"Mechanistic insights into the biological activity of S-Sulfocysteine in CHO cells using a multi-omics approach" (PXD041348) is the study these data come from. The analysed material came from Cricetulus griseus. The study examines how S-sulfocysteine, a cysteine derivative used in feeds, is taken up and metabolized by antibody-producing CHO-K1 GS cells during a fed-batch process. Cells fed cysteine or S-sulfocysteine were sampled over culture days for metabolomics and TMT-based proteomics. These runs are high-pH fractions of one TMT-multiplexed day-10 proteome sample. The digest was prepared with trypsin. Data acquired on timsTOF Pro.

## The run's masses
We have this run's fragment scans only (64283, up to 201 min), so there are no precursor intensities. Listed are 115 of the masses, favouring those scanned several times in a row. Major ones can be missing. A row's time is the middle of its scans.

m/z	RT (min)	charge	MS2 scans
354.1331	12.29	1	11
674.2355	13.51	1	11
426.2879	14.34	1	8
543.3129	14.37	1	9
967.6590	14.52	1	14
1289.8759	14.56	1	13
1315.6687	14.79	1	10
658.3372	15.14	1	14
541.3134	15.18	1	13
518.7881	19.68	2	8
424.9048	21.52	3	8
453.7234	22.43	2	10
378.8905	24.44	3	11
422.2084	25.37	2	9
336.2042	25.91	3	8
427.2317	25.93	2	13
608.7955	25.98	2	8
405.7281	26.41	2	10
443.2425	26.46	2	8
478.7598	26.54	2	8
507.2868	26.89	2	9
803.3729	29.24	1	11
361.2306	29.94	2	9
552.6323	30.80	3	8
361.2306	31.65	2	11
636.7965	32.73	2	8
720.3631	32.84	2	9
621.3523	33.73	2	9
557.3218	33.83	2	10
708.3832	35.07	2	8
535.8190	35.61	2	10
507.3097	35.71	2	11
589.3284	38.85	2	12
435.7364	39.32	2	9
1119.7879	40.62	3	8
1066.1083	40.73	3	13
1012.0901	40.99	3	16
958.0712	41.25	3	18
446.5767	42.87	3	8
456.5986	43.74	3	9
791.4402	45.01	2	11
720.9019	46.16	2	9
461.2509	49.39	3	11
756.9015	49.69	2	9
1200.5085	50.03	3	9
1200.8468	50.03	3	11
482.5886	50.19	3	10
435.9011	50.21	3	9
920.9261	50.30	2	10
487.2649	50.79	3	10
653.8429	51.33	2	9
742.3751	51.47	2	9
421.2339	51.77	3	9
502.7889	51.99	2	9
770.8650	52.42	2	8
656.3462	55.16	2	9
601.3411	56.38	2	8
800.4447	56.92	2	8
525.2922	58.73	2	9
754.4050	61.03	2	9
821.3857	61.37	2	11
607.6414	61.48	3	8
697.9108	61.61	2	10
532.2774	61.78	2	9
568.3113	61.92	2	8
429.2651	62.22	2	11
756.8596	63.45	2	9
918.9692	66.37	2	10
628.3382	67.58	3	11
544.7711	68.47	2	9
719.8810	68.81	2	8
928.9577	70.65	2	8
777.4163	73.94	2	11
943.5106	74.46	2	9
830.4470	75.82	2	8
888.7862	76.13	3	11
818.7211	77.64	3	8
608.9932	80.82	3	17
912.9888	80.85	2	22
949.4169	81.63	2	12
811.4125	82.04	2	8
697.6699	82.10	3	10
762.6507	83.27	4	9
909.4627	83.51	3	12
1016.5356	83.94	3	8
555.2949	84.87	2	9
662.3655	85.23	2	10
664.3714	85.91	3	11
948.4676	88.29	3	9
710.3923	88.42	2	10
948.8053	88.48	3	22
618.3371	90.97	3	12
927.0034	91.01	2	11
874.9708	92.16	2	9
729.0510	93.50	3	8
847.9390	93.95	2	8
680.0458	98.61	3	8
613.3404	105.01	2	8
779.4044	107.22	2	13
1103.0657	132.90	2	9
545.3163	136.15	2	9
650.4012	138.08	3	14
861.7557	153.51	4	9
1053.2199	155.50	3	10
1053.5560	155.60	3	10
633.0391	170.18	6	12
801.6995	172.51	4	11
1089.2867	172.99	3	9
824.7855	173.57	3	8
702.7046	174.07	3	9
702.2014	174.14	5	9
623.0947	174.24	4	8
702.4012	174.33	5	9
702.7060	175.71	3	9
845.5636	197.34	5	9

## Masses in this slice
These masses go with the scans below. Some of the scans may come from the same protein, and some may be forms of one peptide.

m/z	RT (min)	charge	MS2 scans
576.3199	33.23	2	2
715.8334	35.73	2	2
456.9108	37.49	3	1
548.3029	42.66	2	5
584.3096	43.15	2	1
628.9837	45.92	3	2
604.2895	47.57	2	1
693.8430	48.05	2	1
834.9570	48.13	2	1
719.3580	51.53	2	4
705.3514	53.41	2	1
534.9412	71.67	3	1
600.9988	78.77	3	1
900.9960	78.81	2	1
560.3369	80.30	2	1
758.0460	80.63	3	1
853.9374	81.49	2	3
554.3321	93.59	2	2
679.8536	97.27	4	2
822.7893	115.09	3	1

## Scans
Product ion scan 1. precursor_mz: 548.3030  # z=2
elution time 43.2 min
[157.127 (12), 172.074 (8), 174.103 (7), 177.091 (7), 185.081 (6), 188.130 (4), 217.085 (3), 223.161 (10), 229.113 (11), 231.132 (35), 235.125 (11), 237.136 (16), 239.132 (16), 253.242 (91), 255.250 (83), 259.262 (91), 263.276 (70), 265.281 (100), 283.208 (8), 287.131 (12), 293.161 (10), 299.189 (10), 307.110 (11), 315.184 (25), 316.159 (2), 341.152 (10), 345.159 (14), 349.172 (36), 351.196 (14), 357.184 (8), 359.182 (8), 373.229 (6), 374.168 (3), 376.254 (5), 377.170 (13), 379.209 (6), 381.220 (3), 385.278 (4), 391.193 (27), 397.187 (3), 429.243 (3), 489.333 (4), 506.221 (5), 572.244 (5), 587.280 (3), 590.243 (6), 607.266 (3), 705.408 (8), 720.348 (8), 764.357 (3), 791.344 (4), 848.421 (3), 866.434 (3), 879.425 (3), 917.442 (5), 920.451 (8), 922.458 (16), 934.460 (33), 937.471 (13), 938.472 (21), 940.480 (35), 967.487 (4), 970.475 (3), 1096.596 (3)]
Top candidate: [+304.2071]-ALTDSER (prob. 90%)
Fragment ions: 287.131: y2-NH3+ | 374.168: y3-NH3+ | 376.254: b1+ | 391.193: y3+ | 489.333: b2+ | 506.221: y4+ | 590.243: y5-NH3+ | 607.266: y5+ | 705.408: b4+ | 720.348: y6+

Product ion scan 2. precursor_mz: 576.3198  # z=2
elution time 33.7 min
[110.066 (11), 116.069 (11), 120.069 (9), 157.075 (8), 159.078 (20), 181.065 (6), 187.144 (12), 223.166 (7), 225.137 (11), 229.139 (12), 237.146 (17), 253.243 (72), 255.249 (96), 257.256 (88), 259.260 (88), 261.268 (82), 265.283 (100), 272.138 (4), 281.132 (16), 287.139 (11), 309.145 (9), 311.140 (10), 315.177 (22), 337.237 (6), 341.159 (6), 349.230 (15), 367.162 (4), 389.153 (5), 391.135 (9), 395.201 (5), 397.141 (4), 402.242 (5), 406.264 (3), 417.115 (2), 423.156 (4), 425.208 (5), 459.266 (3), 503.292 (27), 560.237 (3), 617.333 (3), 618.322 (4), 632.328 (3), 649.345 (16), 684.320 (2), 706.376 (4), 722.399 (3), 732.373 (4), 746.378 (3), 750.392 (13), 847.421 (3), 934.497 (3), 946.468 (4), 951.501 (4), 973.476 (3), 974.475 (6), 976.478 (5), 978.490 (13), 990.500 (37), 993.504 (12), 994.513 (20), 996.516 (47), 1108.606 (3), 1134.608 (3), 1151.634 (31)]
Top candidate: [+304.2071]-TQDTINR (prob. 90%)
Fragment ions: 272.138: y2-NH3+ | 402.242: y3+ | 406.264: b1+ | 503.292: y4+ | 618.322: y5+ | 649.345: b3+ | 722.399: a4+ | 746.378: y6+ | 750.392: b4+ | 1151.634: parent+

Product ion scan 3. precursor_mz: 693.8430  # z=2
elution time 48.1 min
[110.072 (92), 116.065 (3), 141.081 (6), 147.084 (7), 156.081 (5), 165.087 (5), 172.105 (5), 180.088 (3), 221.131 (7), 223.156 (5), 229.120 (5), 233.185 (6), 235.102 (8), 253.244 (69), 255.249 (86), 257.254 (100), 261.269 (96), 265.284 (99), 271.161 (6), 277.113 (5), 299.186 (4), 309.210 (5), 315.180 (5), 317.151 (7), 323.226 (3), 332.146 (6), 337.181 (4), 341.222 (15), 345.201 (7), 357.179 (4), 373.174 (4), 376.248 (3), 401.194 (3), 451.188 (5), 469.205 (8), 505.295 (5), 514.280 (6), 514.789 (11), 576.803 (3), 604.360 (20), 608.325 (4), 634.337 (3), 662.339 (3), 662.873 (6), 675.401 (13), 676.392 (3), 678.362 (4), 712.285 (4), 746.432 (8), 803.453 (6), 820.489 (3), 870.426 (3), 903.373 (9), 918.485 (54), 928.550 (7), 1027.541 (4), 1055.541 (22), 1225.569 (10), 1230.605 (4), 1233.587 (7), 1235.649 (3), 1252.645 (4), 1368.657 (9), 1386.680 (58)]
Top candidate: [+304.2071]-AEVAAGDHPTD (prob. 99%)
Fragment ions: 110.072: imm(H) | 332.146: y3+ | 376.248: b1+ | 451.188: y4-H2O+ | 469.205: y4+ | 505.295: b2+ | 576.803: b9++ | 604.360: b3+ | 675.401: b4+ | 712.285: y7+ | 746.432: b5+ | 803.453: b6+ | 918.485: b7+ | 1027.541: a8+ | 1055.541: b8+ | 1235.649: b10-H2O+ | 1386.680: parent+

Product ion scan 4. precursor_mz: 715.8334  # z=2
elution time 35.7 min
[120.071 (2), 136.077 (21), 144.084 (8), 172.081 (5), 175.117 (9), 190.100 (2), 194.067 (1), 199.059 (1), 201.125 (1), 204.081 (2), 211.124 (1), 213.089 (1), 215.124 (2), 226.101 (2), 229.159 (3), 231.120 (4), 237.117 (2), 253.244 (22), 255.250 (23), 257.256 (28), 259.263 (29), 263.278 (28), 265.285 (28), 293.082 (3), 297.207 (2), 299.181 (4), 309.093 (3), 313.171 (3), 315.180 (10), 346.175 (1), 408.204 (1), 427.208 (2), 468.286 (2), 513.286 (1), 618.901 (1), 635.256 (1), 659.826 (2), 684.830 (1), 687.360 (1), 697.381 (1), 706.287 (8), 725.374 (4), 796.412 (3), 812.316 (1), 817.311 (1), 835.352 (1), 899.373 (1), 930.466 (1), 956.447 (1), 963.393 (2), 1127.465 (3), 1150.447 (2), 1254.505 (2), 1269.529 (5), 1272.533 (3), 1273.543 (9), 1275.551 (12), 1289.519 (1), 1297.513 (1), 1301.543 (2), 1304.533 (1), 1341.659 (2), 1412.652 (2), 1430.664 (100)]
Top candidate: [+304.2071]-YQEAC[+57.0215]ENGR (prob. 90%)
Fragment ions: 136.077: imm(Y) | 175.117: y1+ | 468.286: b1+ | 635.256: y5+ | 697.381: a3+ | 706.287: y6+ | 725.374: b3+ | 796.412: b4+ | 817.311: y7-H2O+ | 835.352: y7+ | 956.447: b5+ | 963.393: y8+ | 1430.664: parent+

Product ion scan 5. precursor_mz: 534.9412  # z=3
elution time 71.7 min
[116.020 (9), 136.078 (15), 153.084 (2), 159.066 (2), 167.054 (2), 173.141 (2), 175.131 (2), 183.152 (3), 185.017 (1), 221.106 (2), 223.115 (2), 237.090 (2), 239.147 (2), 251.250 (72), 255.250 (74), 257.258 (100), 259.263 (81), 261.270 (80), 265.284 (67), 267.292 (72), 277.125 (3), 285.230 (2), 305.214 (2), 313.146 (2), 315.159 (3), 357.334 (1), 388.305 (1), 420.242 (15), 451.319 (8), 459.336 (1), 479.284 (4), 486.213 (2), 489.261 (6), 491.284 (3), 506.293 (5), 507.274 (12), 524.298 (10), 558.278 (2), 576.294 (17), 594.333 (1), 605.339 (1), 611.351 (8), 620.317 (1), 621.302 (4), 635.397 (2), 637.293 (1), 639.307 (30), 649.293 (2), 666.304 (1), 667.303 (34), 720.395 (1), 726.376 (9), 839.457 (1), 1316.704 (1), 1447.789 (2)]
Top candidate: [+304.2071]-DSC[+57.0215]PLDC[+57.0215]K[+304.2071] (prob. 99%)
Fragment ions: 305.214: intact tag | 420.242: b1+ | 451.319: y1+ | 479.284: a2+ | 489.261: b2-H2O+ | 507.274: b2+ | 611.351: y2+ | 639.307: a3+ | 649.293: b3-H2O+ | 667.303: b3+ | 726.376: y3+ | 839.457: y4+

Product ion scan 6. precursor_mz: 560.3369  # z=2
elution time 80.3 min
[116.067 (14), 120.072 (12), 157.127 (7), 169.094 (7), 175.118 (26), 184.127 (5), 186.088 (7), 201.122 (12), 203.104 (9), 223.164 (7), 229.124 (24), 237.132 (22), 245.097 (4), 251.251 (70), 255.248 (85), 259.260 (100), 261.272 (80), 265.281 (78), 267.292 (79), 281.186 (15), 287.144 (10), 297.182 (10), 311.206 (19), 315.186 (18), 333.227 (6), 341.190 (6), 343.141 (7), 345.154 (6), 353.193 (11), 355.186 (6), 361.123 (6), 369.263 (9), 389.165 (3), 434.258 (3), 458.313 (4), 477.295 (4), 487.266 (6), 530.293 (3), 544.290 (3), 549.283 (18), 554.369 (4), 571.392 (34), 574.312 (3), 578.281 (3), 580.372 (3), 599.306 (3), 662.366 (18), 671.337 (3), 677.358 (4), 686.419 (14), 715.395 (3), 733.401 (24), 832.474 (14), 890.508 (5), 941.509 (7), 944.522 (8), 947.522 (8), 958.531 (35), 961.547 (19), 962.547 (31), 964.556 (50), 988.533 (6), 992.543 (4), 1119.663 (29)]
Top candidate: [+304.2071]-EDIAVIR (prob. 90%)
Fragment ions: 175.118: y1+ | 369.263: y3-H2O+ | 434.258: b1+ | 458.313: y4+ | 549.283: b2+ | 554.369: y5-NH3+ | 571.392: y5+ | 662.366: b3+ | 686.419: y6+ | 715.395: b4-H2O+ | 733.401: b4+ | 832.474: b5+ | 1119.663: parent+

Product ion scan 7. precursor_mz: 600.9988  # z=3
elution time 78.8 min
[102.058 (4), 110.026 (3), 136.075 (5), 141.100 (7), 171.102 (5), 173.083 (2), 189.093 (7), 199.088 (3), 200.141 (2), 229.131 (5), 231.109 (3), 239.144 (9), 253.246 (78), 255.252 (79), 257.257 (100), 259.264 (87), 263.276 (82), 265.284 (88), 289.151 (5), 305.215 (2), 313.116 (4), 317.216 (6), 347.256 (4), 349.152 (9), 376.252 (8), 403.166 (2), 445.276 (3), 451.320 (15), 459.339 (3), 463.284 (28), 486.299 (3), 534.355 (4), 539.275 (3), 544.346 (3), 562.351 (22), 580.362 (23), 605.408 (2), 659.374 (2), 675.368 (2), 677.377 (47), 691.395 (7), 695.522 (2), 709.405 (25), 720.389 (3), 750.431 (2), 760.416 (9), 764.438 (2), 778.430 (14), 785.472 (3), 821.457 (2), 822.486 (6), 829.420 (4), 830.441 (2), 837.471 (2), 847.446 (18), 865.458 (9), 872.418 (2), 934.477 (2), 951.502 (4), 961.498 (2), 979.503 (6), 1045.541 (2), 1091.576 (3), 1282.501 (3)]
Top candidate: [+304.2071]-ASVDTSNIEEK[+304.2071] (prob. 99%)
Fragment ions: 305.215: intact tag | 376.252: b1+ | 445.276: b2-H2O+ | 451.320: y1+ | 463.284: b2+ | 534.355: a3+ | 544.346: b3-H2O+ | 562.351: b3+ | 580.362: y2+ | 659.374: b4-H2O+ | 677.377: b4+ | 691.395: y3-H2O+ | 709.405: y3+ | 750.431: a5+ | 760.416: b5-H2O+ | 778.430: b5+ | 822.486: y4+ | 847.446: b6-H2O+ | 865.458: b6+ | 951.502: a7+ | 961.498: b7-H2O+ | 979.503: b7+

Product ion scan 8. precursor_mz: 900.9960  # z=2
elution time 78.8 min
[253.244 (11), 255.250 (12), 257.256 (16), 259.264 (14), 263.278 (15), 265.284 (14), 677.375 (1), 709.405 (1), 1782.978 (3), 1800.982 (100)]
Top candidate: [+304.2071]-ASVDTSNIEEK[+304.2071] (prob. 60%)
Fragment ions: 677.375: b4+ | 709.405: y3+ | 1800.982: parent+

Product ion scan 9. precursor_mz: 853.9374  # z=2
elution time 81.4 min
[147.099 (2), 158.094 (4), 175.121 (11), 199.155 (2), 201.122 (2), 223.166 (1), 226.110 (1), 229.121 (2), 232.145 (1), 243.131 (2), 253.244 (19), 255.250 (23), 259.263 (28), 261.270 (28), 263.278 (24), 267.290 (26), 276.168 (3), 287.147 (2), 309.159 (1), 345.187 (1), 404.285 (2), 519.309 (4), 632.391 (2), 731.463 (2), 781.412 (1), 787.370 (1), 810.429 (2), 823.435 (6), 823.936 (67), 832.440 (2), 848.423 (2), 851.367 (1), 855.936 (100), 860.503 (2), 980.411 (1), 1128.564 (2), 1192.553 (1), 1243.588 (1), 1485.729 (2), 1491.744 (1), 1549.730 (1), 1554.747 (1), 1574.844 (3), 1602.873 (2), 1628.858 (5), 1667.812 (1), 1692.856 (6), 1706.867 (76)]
Top candidate: [+304.2071]-IAAEGC[+57.0215]GEELTPR (prob. 60%)
Fragment ions: 158.094: y1-NH3+ | 175.121: y1+ | 1706.867: parent+

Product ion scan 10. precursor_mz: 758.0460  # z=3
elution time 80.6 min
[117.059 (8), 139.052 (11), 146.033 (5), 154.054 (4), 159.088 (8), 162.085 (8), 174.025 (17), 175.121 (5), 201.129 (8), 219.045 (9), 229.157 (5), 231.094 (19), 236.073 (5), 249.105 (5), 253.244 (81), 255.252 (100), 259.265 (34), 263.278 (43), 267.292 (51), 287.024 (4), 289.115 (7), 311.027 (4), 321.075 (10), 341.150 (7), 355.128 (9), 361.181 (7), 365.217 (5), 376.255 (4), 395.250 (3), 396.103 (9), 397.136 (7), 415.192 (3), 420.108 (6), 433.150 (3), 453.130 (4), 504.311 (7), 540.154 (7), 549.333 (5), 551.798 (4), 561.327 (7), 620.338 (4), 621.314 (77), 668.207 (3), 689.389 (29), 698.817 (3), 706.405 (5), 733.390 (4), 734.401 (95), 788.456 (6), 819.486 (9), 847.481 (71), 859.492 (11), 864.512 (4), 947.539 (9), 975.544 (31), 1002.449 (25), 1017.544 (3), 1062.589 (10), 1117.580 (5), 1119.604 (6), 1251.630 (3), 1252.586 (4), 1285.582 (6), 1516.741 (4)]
Top candidate: [+304.2071]-AGAGQVAQPWPQESEEQR (prob. 90%)
Fragment ions: 175.121: y1+ | 376.255: b1+ | 415.192: y3-NH3+ | 504.311: b3+ | 561.327: b4+ | 689.389: b5+ | 698.817: y11-NH3++ | 788.456: b6+ | 859.492: b7+ | 1002.449: y8+ | 1285.582: y10+

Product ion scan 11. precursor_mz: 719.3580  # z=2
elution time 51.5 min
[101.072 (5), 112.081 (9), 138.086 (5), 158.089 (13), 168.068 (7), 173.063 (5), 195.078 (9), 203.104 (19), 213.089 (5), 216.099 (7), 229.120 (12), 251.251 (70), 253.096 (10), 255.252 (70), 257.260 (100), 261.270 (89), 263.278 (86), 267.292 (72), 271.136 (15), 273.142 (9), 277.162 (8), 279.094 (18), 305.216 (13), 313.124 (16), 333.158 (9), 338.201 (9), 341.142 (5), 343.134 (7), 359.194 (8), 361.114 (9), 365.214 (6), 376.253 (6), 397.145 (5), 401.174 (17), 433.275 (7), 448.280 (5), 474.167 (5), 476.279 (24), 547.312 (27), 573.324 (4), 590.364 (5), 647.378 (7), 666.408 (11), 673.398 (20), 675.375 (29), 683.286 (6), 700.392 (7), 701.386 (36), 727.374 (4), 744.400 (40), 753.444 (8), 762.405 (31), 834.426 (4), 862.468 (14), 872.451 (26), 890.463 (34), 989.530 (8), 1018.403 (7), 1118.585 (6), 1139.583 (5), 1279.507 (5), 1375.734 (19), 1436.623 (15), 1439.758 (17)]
Top candidate: [+304.2071]-AGNQSQVETEA (prob. 99%)
Fragment ions: 101.072: imm(Q) | 305.216: intact tag | 376.253: b1+ | 433.275: b2+ | 547.312: b3+ | 647.378: a4+ | 675.375: b4+ | 744.400: b5-H2O+ | 762.405: b5+ | 862.468: a6+ | 872.451: b6-H2O+ | 890.463: b6+ | 989.530: b7+ | 1118.585: b8+

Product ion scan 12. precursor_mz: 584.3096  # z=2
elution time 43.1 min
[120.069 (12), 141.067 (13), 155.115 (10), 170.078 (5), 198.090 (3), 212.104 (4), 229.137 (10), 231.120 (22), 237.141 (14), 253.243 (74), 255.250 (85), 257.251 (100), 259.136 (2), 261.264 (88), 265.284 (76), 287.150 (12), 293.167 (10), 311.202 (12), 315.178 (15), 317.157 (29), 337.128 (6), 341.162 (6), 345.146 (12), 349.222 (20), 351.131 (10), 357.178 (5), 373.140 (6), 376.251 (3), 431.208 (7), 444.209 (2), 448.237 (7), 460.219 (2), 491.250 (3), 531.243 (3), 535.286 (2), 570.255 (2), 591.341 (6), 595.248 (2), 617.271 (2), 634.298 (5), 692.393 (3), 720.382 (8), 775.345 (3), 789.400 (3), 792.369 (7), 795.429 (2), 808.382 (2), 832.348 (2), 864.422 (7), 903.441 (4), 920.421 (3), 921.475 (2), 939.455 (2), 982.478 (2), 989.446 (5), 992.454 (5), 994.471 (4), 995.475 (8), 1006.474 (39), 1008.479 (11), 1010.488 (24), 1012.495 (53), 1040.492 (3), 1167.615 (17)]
Top candidate: [+304.2071]-ASAGEC[+57.0215]LR (prob. 90%)
Fragment ions: 376.251: b1+ | 431.208: y3-NH3+ | 448.237: y3+ | 591.341: b4+ | 617.271: y5-NH3+ | 634.298: y5+ | 692.393: a5+ | 720.382: b5+ | 775.345: y7-NH3+ | 792.369: y7+ | 1167.615: parent+

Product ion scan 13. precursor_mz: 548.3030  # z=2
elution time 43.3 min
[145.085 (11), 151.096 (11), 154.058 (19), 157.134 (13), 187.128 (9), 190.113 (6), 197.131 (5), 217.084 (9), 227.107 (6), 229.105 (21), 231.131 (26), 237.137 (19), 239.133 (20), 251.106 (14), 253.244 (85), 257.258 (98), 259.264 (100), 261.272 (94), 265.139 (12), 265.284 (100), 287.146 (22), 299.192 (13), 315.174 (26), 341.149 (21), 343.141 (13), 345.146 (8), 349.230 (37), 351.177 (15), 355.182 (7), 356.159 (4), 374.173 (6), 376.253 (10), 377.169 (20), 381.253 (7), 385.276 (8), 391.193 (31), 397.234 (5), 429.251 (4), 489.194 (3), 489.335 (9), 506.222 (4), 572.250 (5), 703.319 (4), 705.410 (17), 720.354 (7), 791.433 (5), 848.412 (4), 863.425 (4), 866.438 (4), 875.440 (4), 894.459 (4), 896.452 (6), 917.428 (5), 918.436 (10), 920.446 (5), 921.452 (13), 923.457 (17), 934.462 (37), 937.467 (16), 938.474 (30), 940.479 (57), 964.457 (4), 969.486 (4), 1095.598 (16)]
Same precursor as scan 1 and at about the same time. Shared peaks include scan 1's b1+, b2+, b4+, y3+, y4+ and y6+.
Top candidate: [+304.2071]-ALTDSER (prob. 90%)
Fragment ions: 374.173: y3-NH3+ | 376.253: b1+ | 391.193: y3+ | 489.194: y4-NH3+ | 489.335: b2+ | 506.222: y4+ | 703.319: y6-NH3+ | 705.410: b4+ | 720.354: y6+ | 1095.598: parent+

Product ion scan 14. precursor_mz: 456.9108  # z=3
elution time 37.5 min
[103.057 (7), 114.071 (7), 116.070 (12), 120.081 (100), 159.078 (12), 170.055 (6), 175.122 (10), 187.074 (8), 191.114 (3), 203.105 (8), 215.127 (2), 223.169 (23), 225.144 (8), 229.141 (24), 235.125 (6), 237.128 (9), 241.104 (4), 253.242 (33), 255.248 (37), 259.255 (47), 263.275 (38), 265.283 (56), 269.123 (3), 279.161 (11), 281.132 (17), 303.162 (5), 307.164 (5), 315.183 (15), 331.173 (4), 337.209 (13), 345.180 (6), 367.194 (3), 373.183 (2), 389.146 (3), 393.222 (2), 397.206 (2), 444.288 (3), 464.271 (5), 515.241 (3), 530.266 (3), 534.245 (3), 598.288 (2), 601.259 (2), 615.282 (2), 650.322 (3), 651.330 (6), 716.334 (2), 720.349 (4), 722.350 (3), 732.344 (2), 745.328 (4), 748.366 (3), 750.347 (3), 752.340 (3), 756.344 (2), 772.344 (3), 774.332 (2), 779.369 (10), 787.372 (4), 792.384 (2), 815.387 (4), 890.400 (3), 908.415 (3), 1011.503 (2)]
Top candidate: [+304.2071]-REEGEAFAR (prob. 65%)
Fragment ions: 120.081: imm(F) | 175.122: y1+ | 393.222: y3+ | 650.322: y6+ | 779.369: y7+ | 890.400: y8-H2O+ | 908.415: y8+

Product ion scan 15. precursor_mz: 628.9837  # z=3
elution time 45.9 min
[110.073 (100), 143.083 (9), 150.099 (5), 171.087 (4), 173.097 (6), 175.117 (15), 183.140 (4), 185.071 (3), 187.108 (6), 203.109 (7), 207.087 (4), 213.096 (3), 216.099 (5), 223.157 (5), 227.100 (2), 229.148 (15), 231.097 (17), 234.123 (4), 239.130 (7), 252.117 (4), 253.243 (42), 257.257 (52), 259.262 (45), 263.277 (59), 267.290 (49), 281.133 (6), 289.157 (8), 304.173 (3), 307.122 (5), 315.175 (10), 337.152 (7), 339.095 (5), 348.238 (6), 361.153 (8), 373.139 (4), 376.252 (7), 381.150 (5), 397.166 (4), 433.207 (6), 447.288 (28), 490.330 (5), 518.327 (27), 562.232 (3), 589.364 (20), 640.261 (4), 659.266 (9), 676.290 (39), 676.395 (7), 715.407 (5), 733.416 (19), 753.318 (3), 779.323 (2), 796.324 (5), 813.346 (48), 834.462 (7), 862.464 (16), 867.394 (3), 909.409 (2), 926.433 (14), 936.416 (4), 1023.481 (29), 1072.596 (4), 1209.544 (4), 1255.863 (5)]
Top candidate: [+304.2071]-AAAASGEPLHNEEER (prob. 99%)
Fragment ions: 110.073: imm(H) | 143.083: internal AA | 175.117: y1+ | 216.099: internal ASG | 376.252: b1+ | 381.150: internal HNE | 433.207: y3+ | 447.288: b2+ | 490.330: a3+ | 518.327: b3+ | 589.364: b4+ | 659.266: y5-NH3+ | 676.290: y5+ | 676.395: b5+ | 715.407: b6-H2O+ | 733.416: b6+ | 796.324: y6-NH3+ | 813.346: y6+ | 834.462: a7+ | 862.464: b7+ | 909.409: y7-NH3+ | 926.433: y7+ | 1023.481: y8+ | 1072.596: b9+ | 1209.544: y10+

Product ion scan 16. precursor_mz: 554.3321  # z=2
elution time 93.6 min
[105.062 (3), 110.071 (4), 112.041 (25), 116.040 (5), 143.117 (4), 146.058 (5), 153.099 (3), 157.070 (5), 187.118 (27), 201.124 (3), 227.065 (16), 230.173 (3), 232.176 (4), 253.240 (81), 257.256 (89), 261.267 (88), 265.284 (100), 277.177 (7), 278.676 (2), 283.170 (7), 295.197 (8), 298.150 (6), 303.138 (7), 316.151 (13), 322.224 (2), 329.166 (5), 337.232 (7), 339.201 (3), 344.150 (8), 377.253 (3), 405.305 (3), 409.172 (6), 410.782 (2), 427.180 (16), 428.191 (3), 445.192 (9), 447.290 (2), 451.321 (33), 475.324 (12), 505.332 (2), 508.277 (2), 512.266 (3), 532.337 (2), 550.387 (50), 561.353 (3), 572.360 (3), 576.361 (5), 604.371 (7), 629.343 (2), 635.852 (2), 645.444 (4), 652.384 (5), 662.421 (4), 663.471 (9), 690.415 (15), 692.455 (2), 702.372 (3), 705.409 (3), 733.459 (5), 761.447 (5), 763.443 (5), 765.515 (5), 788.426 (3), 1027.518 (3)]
Top candidate: [+42.0106]-SDVTIVK[+304.2071] (prob. 99%)
Fragment ions: 227.065: b2-H2O+ | 316.151: a3+ | 427.180: b4-H2O+ | 445.192: b4+ | 451.321: y1+ | 550.387: y2+ | 663.471: y3+

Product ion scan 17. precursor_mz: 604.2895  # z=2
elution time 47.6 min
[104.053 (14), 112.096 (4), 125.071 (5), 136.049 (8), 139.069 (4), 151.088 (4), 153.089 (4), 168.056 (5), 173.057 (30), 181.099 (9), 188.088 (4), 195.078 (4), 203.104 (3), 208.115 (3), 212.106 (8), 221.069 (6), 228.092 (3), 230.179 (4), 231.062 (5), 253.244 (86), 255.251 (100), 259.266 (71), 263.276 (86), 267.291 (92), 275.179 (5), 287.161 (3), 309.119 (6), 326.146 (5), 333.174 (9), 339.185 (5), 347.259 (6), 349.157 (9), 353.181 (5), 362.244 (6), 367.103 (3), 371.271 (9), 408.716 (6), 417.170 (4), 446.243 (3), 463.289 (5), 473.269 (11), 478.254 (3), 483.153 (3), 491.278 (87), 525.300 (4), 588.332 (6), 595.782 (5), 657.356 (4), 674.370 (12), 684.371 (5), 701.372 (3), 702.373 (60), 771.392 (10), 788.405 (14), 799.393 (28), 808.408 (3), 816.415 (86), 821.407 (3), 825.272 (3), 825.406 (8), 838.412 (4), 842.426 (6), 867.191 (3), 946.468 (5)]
Top candidate: [+304.2071]-GEPNNMAGN (prob. 90%)
Fragment ions: 104.053: imm(M) | 173.057: y2-NH3+ | 326.146: internal PNN | 463.289: a2+ | 473.269: b2-H2O+ | 491.278: b2+ | 588.332: b3+ | 595.782: parent-NH3++ | 684.371: b4-H2O+ | 702.373: b4+ | 799.393: b5-NH3+ | 816.415: b5+

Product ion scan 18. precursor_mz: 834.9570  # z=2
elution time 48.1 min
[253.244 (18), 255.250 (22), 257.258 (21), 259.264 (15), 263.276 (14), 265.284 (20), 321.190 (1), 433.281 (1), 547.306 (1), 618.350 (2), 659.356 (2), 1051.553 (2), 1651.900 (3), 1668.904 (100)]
Top candidate: [+304.2071]-QNAPEAESSK[+304.2071] (prob. 90%)
Fragment ions: 433.281: b1+ | 547.306: b2+ | 618.350: b3+ | 1051.553: y7+ | 1668.904: parent+

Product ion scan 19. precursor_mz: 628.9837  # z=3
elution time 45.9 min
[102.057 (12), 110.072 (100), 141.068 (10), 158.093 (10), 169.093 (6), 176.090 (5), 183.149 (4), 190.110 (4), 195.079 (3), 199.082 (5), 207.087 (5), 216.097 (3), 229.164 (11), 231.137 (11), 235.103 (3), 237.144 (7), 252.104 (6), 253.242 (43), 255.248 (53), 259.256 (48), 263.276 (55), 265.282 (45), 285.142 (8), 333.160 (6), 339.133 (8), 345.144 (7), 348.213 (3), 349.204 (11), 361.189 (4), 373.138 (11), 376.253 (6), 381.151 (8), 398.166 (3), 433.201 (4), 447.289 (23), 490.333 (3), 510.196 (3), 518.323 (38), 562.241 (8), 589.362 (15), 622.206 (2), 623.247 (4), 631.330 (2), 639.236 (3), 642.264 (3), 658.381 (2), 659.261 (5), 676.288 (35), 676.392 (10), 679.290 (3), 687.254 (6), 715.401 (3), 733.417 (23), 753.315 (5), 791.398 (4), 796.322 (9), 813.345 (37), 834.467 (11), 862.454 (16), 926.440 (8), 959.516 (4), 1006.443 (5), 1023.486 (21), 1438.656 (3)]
The same precursor as scan 15 and at about the same time. The peaks in common include scan 15's b5+, b6+, b7+, y3+, y5+, y6+, y7+ and y8+.
Top candidate: [+304.2071]-AAAASGEPLHNEEER (prob. 99%)
Fragment ions: 110.072: imm(H) | 158.093: y1-NH3+ | 216.097: internal ASG | 373.138: internal NEE | 376.253: b1+ | 381.151: internal HNE | 398.166: y6-H2O++ | 433.201: y3+ | 447.289: b2+ | 490.333: a3+ | 510.196: internal HNEE | 518.323: b3+ | 562.241: y4+ | 589.362: b4+ | 658.381: b5-H2O+ | 659.261: y5-NH3+ | 676.288: y5+ | 676.392: b5+ | 715.401: b6-H2O+ | 733.417: b6+ | 791.398: b13++ | 796.322: y6-NH3+ | 813.345: y6+ | 834.467: a7+ | 862.454: b7+ | 926.440: y7+ | 959.516: b8+ | 1006.443: y8-NH3+ | 1023.486: y8+ | 1438.656: y13+

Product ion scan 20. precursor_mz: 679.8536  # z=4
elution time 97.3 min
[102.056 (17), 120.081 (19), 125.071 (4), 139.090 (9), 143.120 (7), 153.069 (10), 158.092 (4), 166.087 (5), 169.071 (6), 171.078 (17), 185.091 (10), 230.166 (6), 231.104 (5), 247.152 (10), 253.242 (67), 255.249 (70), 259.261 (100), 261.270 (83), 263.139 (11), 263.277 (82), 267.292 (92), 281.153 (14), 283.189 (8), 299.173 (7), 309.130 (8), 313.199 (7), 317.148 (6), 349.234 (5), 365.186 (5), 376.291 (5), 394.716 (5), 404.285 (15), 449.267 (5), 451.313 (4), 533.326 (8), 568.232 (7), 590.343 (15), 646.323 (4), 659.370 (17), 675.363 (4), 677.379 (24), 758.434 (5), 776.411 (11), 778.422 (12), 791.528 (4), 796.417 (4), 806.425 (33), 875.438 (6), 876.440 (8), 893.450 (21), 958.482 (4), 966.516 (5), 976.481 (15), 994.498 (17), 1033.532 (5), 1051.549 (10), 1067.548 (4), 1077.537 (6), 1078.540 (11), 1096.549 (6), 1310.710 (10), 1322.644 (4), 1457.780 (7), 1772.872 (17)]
Top candidate: no confident match

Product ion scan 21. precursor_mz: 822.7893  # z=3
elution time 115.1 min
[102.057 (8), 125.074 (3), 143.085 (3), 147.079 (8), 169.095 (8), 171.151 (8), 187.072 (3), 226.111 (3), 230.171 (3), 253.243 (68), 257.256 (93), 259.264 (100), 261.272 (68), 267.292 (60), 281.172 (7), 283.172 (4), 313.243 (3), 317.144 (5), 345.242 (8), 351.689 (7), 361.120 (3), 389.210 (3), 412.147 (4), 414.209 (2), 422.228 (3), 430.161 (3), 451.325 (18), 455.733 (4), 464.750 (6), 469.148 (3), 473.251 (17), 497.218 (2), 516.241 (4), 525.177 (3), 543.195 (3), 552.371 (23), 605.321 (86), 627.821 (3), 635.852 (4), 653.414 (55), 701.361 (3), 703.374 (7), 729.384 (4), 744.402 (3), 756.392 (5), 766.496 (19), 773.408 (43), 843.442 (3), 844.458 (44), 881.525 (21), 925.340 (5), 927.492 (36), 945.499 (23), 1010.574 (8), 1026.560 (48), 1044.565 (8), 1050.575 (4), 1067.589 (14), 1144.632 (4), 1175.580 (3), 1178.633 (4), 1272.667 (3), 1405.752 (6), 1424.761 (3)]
Top candidate: no peptide assigned

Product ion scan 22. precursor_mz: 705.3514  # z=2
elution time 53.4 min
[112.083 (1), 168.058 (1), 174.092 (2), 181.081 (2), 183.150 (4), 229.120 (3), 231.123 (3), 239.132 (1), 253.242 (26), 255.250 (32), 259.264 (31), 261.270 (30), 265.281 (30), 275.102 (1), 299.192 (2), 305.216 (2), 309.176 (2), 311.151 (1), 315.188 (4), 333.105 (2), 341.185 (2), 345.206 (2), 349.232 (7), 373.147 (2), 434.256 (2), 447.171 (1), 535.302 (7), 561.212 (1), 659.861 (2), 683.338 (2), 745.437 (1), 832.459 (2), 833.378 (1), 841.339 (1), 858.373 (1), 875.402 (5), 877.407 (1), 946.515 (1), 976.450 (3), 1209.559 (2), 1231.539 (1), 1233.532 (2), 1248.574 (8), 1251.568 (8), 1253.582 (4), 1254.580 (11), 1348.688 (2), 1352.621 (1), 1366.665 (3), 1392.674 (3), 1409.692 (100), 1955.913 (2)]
Top candidate: [+304.2071]-ETPLSNC[+57.0215]ER (prob. 90%)
Fragment ions: 305.216: intact tag | 434.256: b1+ | 535.302: b2+ | 561.212: y4-NH3+ | 745.437: b4+ | 858.373: y7-NH3+ | 875.402: y7+ | 946.515: b6+ | 976.450: y8+ | 1409.692: parent+

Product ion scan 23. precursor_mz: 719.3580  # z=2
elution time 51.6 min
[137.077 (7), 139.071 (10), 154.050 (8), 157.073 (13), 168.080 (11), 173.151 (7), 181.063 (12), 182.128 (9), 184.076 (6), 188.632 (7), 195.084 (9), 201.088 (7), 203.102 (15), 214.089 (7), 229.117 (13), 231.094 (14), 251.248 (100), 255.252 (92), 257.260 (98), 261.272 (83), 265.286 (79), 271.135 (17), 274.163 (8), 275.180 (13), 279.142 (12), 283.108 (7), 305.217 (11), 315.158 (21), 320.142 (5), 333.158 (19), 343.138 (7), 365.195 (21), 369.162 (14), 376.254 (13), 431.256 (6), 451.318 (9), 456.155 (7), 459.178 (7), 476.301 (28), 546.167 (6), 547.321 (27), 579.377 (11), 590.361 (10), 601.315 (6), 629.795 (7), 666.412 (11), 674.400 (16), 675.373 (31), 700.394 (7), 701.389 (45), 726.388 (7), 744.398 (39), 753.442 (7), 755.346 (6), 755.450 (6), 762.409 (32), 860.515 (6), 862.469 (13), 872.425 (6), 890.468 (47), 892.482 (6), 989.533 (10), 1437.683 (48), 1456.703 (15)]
The same precursor as scan 11 and at about the same time. The peaks in common include that scan's b1+, b3+, b4+, b5+, b6+ and b7+.
Top candidate: [+304.2071]-AGNQSQVETEA (prob. 99%)
Fragment ions: 201.088: y2-H2O+ | 305.217: intact tag | 320.142: y3+ | 376.254: b1+ | 547.321: b3+ | 675.373: b4+ | 744.398: b5-H2O+ | 762.409: b5+ | 862.469: a6+ | 890.468: b6+ | 989.533: b7+

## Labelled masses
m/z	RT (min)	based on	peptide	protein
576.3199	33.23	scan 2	[+304.2071]-TQDTINR	DDRGK domain-containing protein 1 (G3H437)
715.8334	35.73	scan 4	[+304.2071]-YQEAC[+57.0215]ENGR	ERCC2
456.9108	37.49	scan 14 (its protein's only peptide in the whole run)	[+304.2071]-REEGEAFAR (uncertain)	Rab2b, if the peptide is right (rests on one peptide)
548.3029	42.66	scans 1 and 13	[+304.2071]-ALTDSER	Pygb
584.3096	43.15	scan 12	[+304.2071]-ASAGEC[+57.0215]LR	a variant or close relative of Srpk1
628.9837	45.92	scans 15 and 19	[+304.2071]-AAAASGEPLHNEEER	DDRGK domain-containing protein 1 (G3H437)
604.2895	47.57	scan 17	[+304.2071]-GEPNNMAGN	peptidylprolyl isomerase (A0A8C2MV34)
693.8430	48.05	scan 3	[+304.2071]-AEVAAGDHPTD	peptidylprolyl isomerase (A0A8C2MV34)
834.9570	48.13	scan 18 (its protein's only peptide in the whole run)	[+304.2071]-QNAPEAESSK[+304.2071]	Srfbp1 (rests on one peptide)
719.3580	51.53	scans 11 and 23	[+304.2071]-AGNQSQVETEA	peptidylprolyl isomerase (A0A8C2MV34)
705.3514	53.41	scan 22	[+304.2071]-ETPLSNC[+57.0215]ER	Exosc9
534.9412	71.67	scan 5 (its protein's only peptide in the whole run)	[+304.2071]-DSC[+57.0215]PLDC[+57.0215]K[+304.2071]	Srsf3 (rests on one peptide)
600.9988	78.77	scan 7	[+304.2071]-ASVDTSNIEEK[+304.2071]	Exosc9
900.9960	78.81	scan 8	[+304.2071]-ASVDTSNIEEK[+304.2071] (uncertain)	Exosc9, if the peptide is right
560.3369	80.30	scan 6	[+304.2071]-EDIAVIR	ERCC2
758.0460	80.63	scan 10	[+304.2071]-AGAGQVAQPWPQESEEQR	DDRGK domain-containing protein 1 (G3H437)
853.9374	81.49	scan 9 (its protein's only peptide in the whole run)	[+304.2071]-IAAEGC[+57.0215]GEELTPR (uncertain)	Nthl1, if the peptide is right (rests on one peptide)
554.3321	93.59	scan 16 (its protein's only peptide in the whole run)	[+42.0106]-SDVTIVK[+304.2071]	Akt3 (rests on one peptide)
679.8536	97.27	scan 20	unknown	-
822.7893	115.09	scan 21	unknown	-

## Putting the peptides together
- Scans 2, 10, 15 and 19: 3 peptides of DDRGK domain-containing protein 1 (I79_005032, G3H437). These scans cover residues 28-60 and 273-279 of its 345 residues.
- Scans 3, 11, 17 and 23: 3 peptides of peptidylprolyl isomerase (A0A8C2MV34). These scans cover residues 427-437 and 442-458 of its 458 residues.
- Scans 4 and 6: 2 peptides of General transcription and DNA repair factor IIH helicase subunit XPD (ERCC2, Q60452). These scans cover residues 512-518 and 584-592 of its 760 residues.
- Scans 7 and 22: 2 peptides of Exosome complex component RRP45 (Exosc9, A0A061IRB6). These scans cover residues 3-11 and 301-311 of its 437 residues. Scan 8 may belong here too.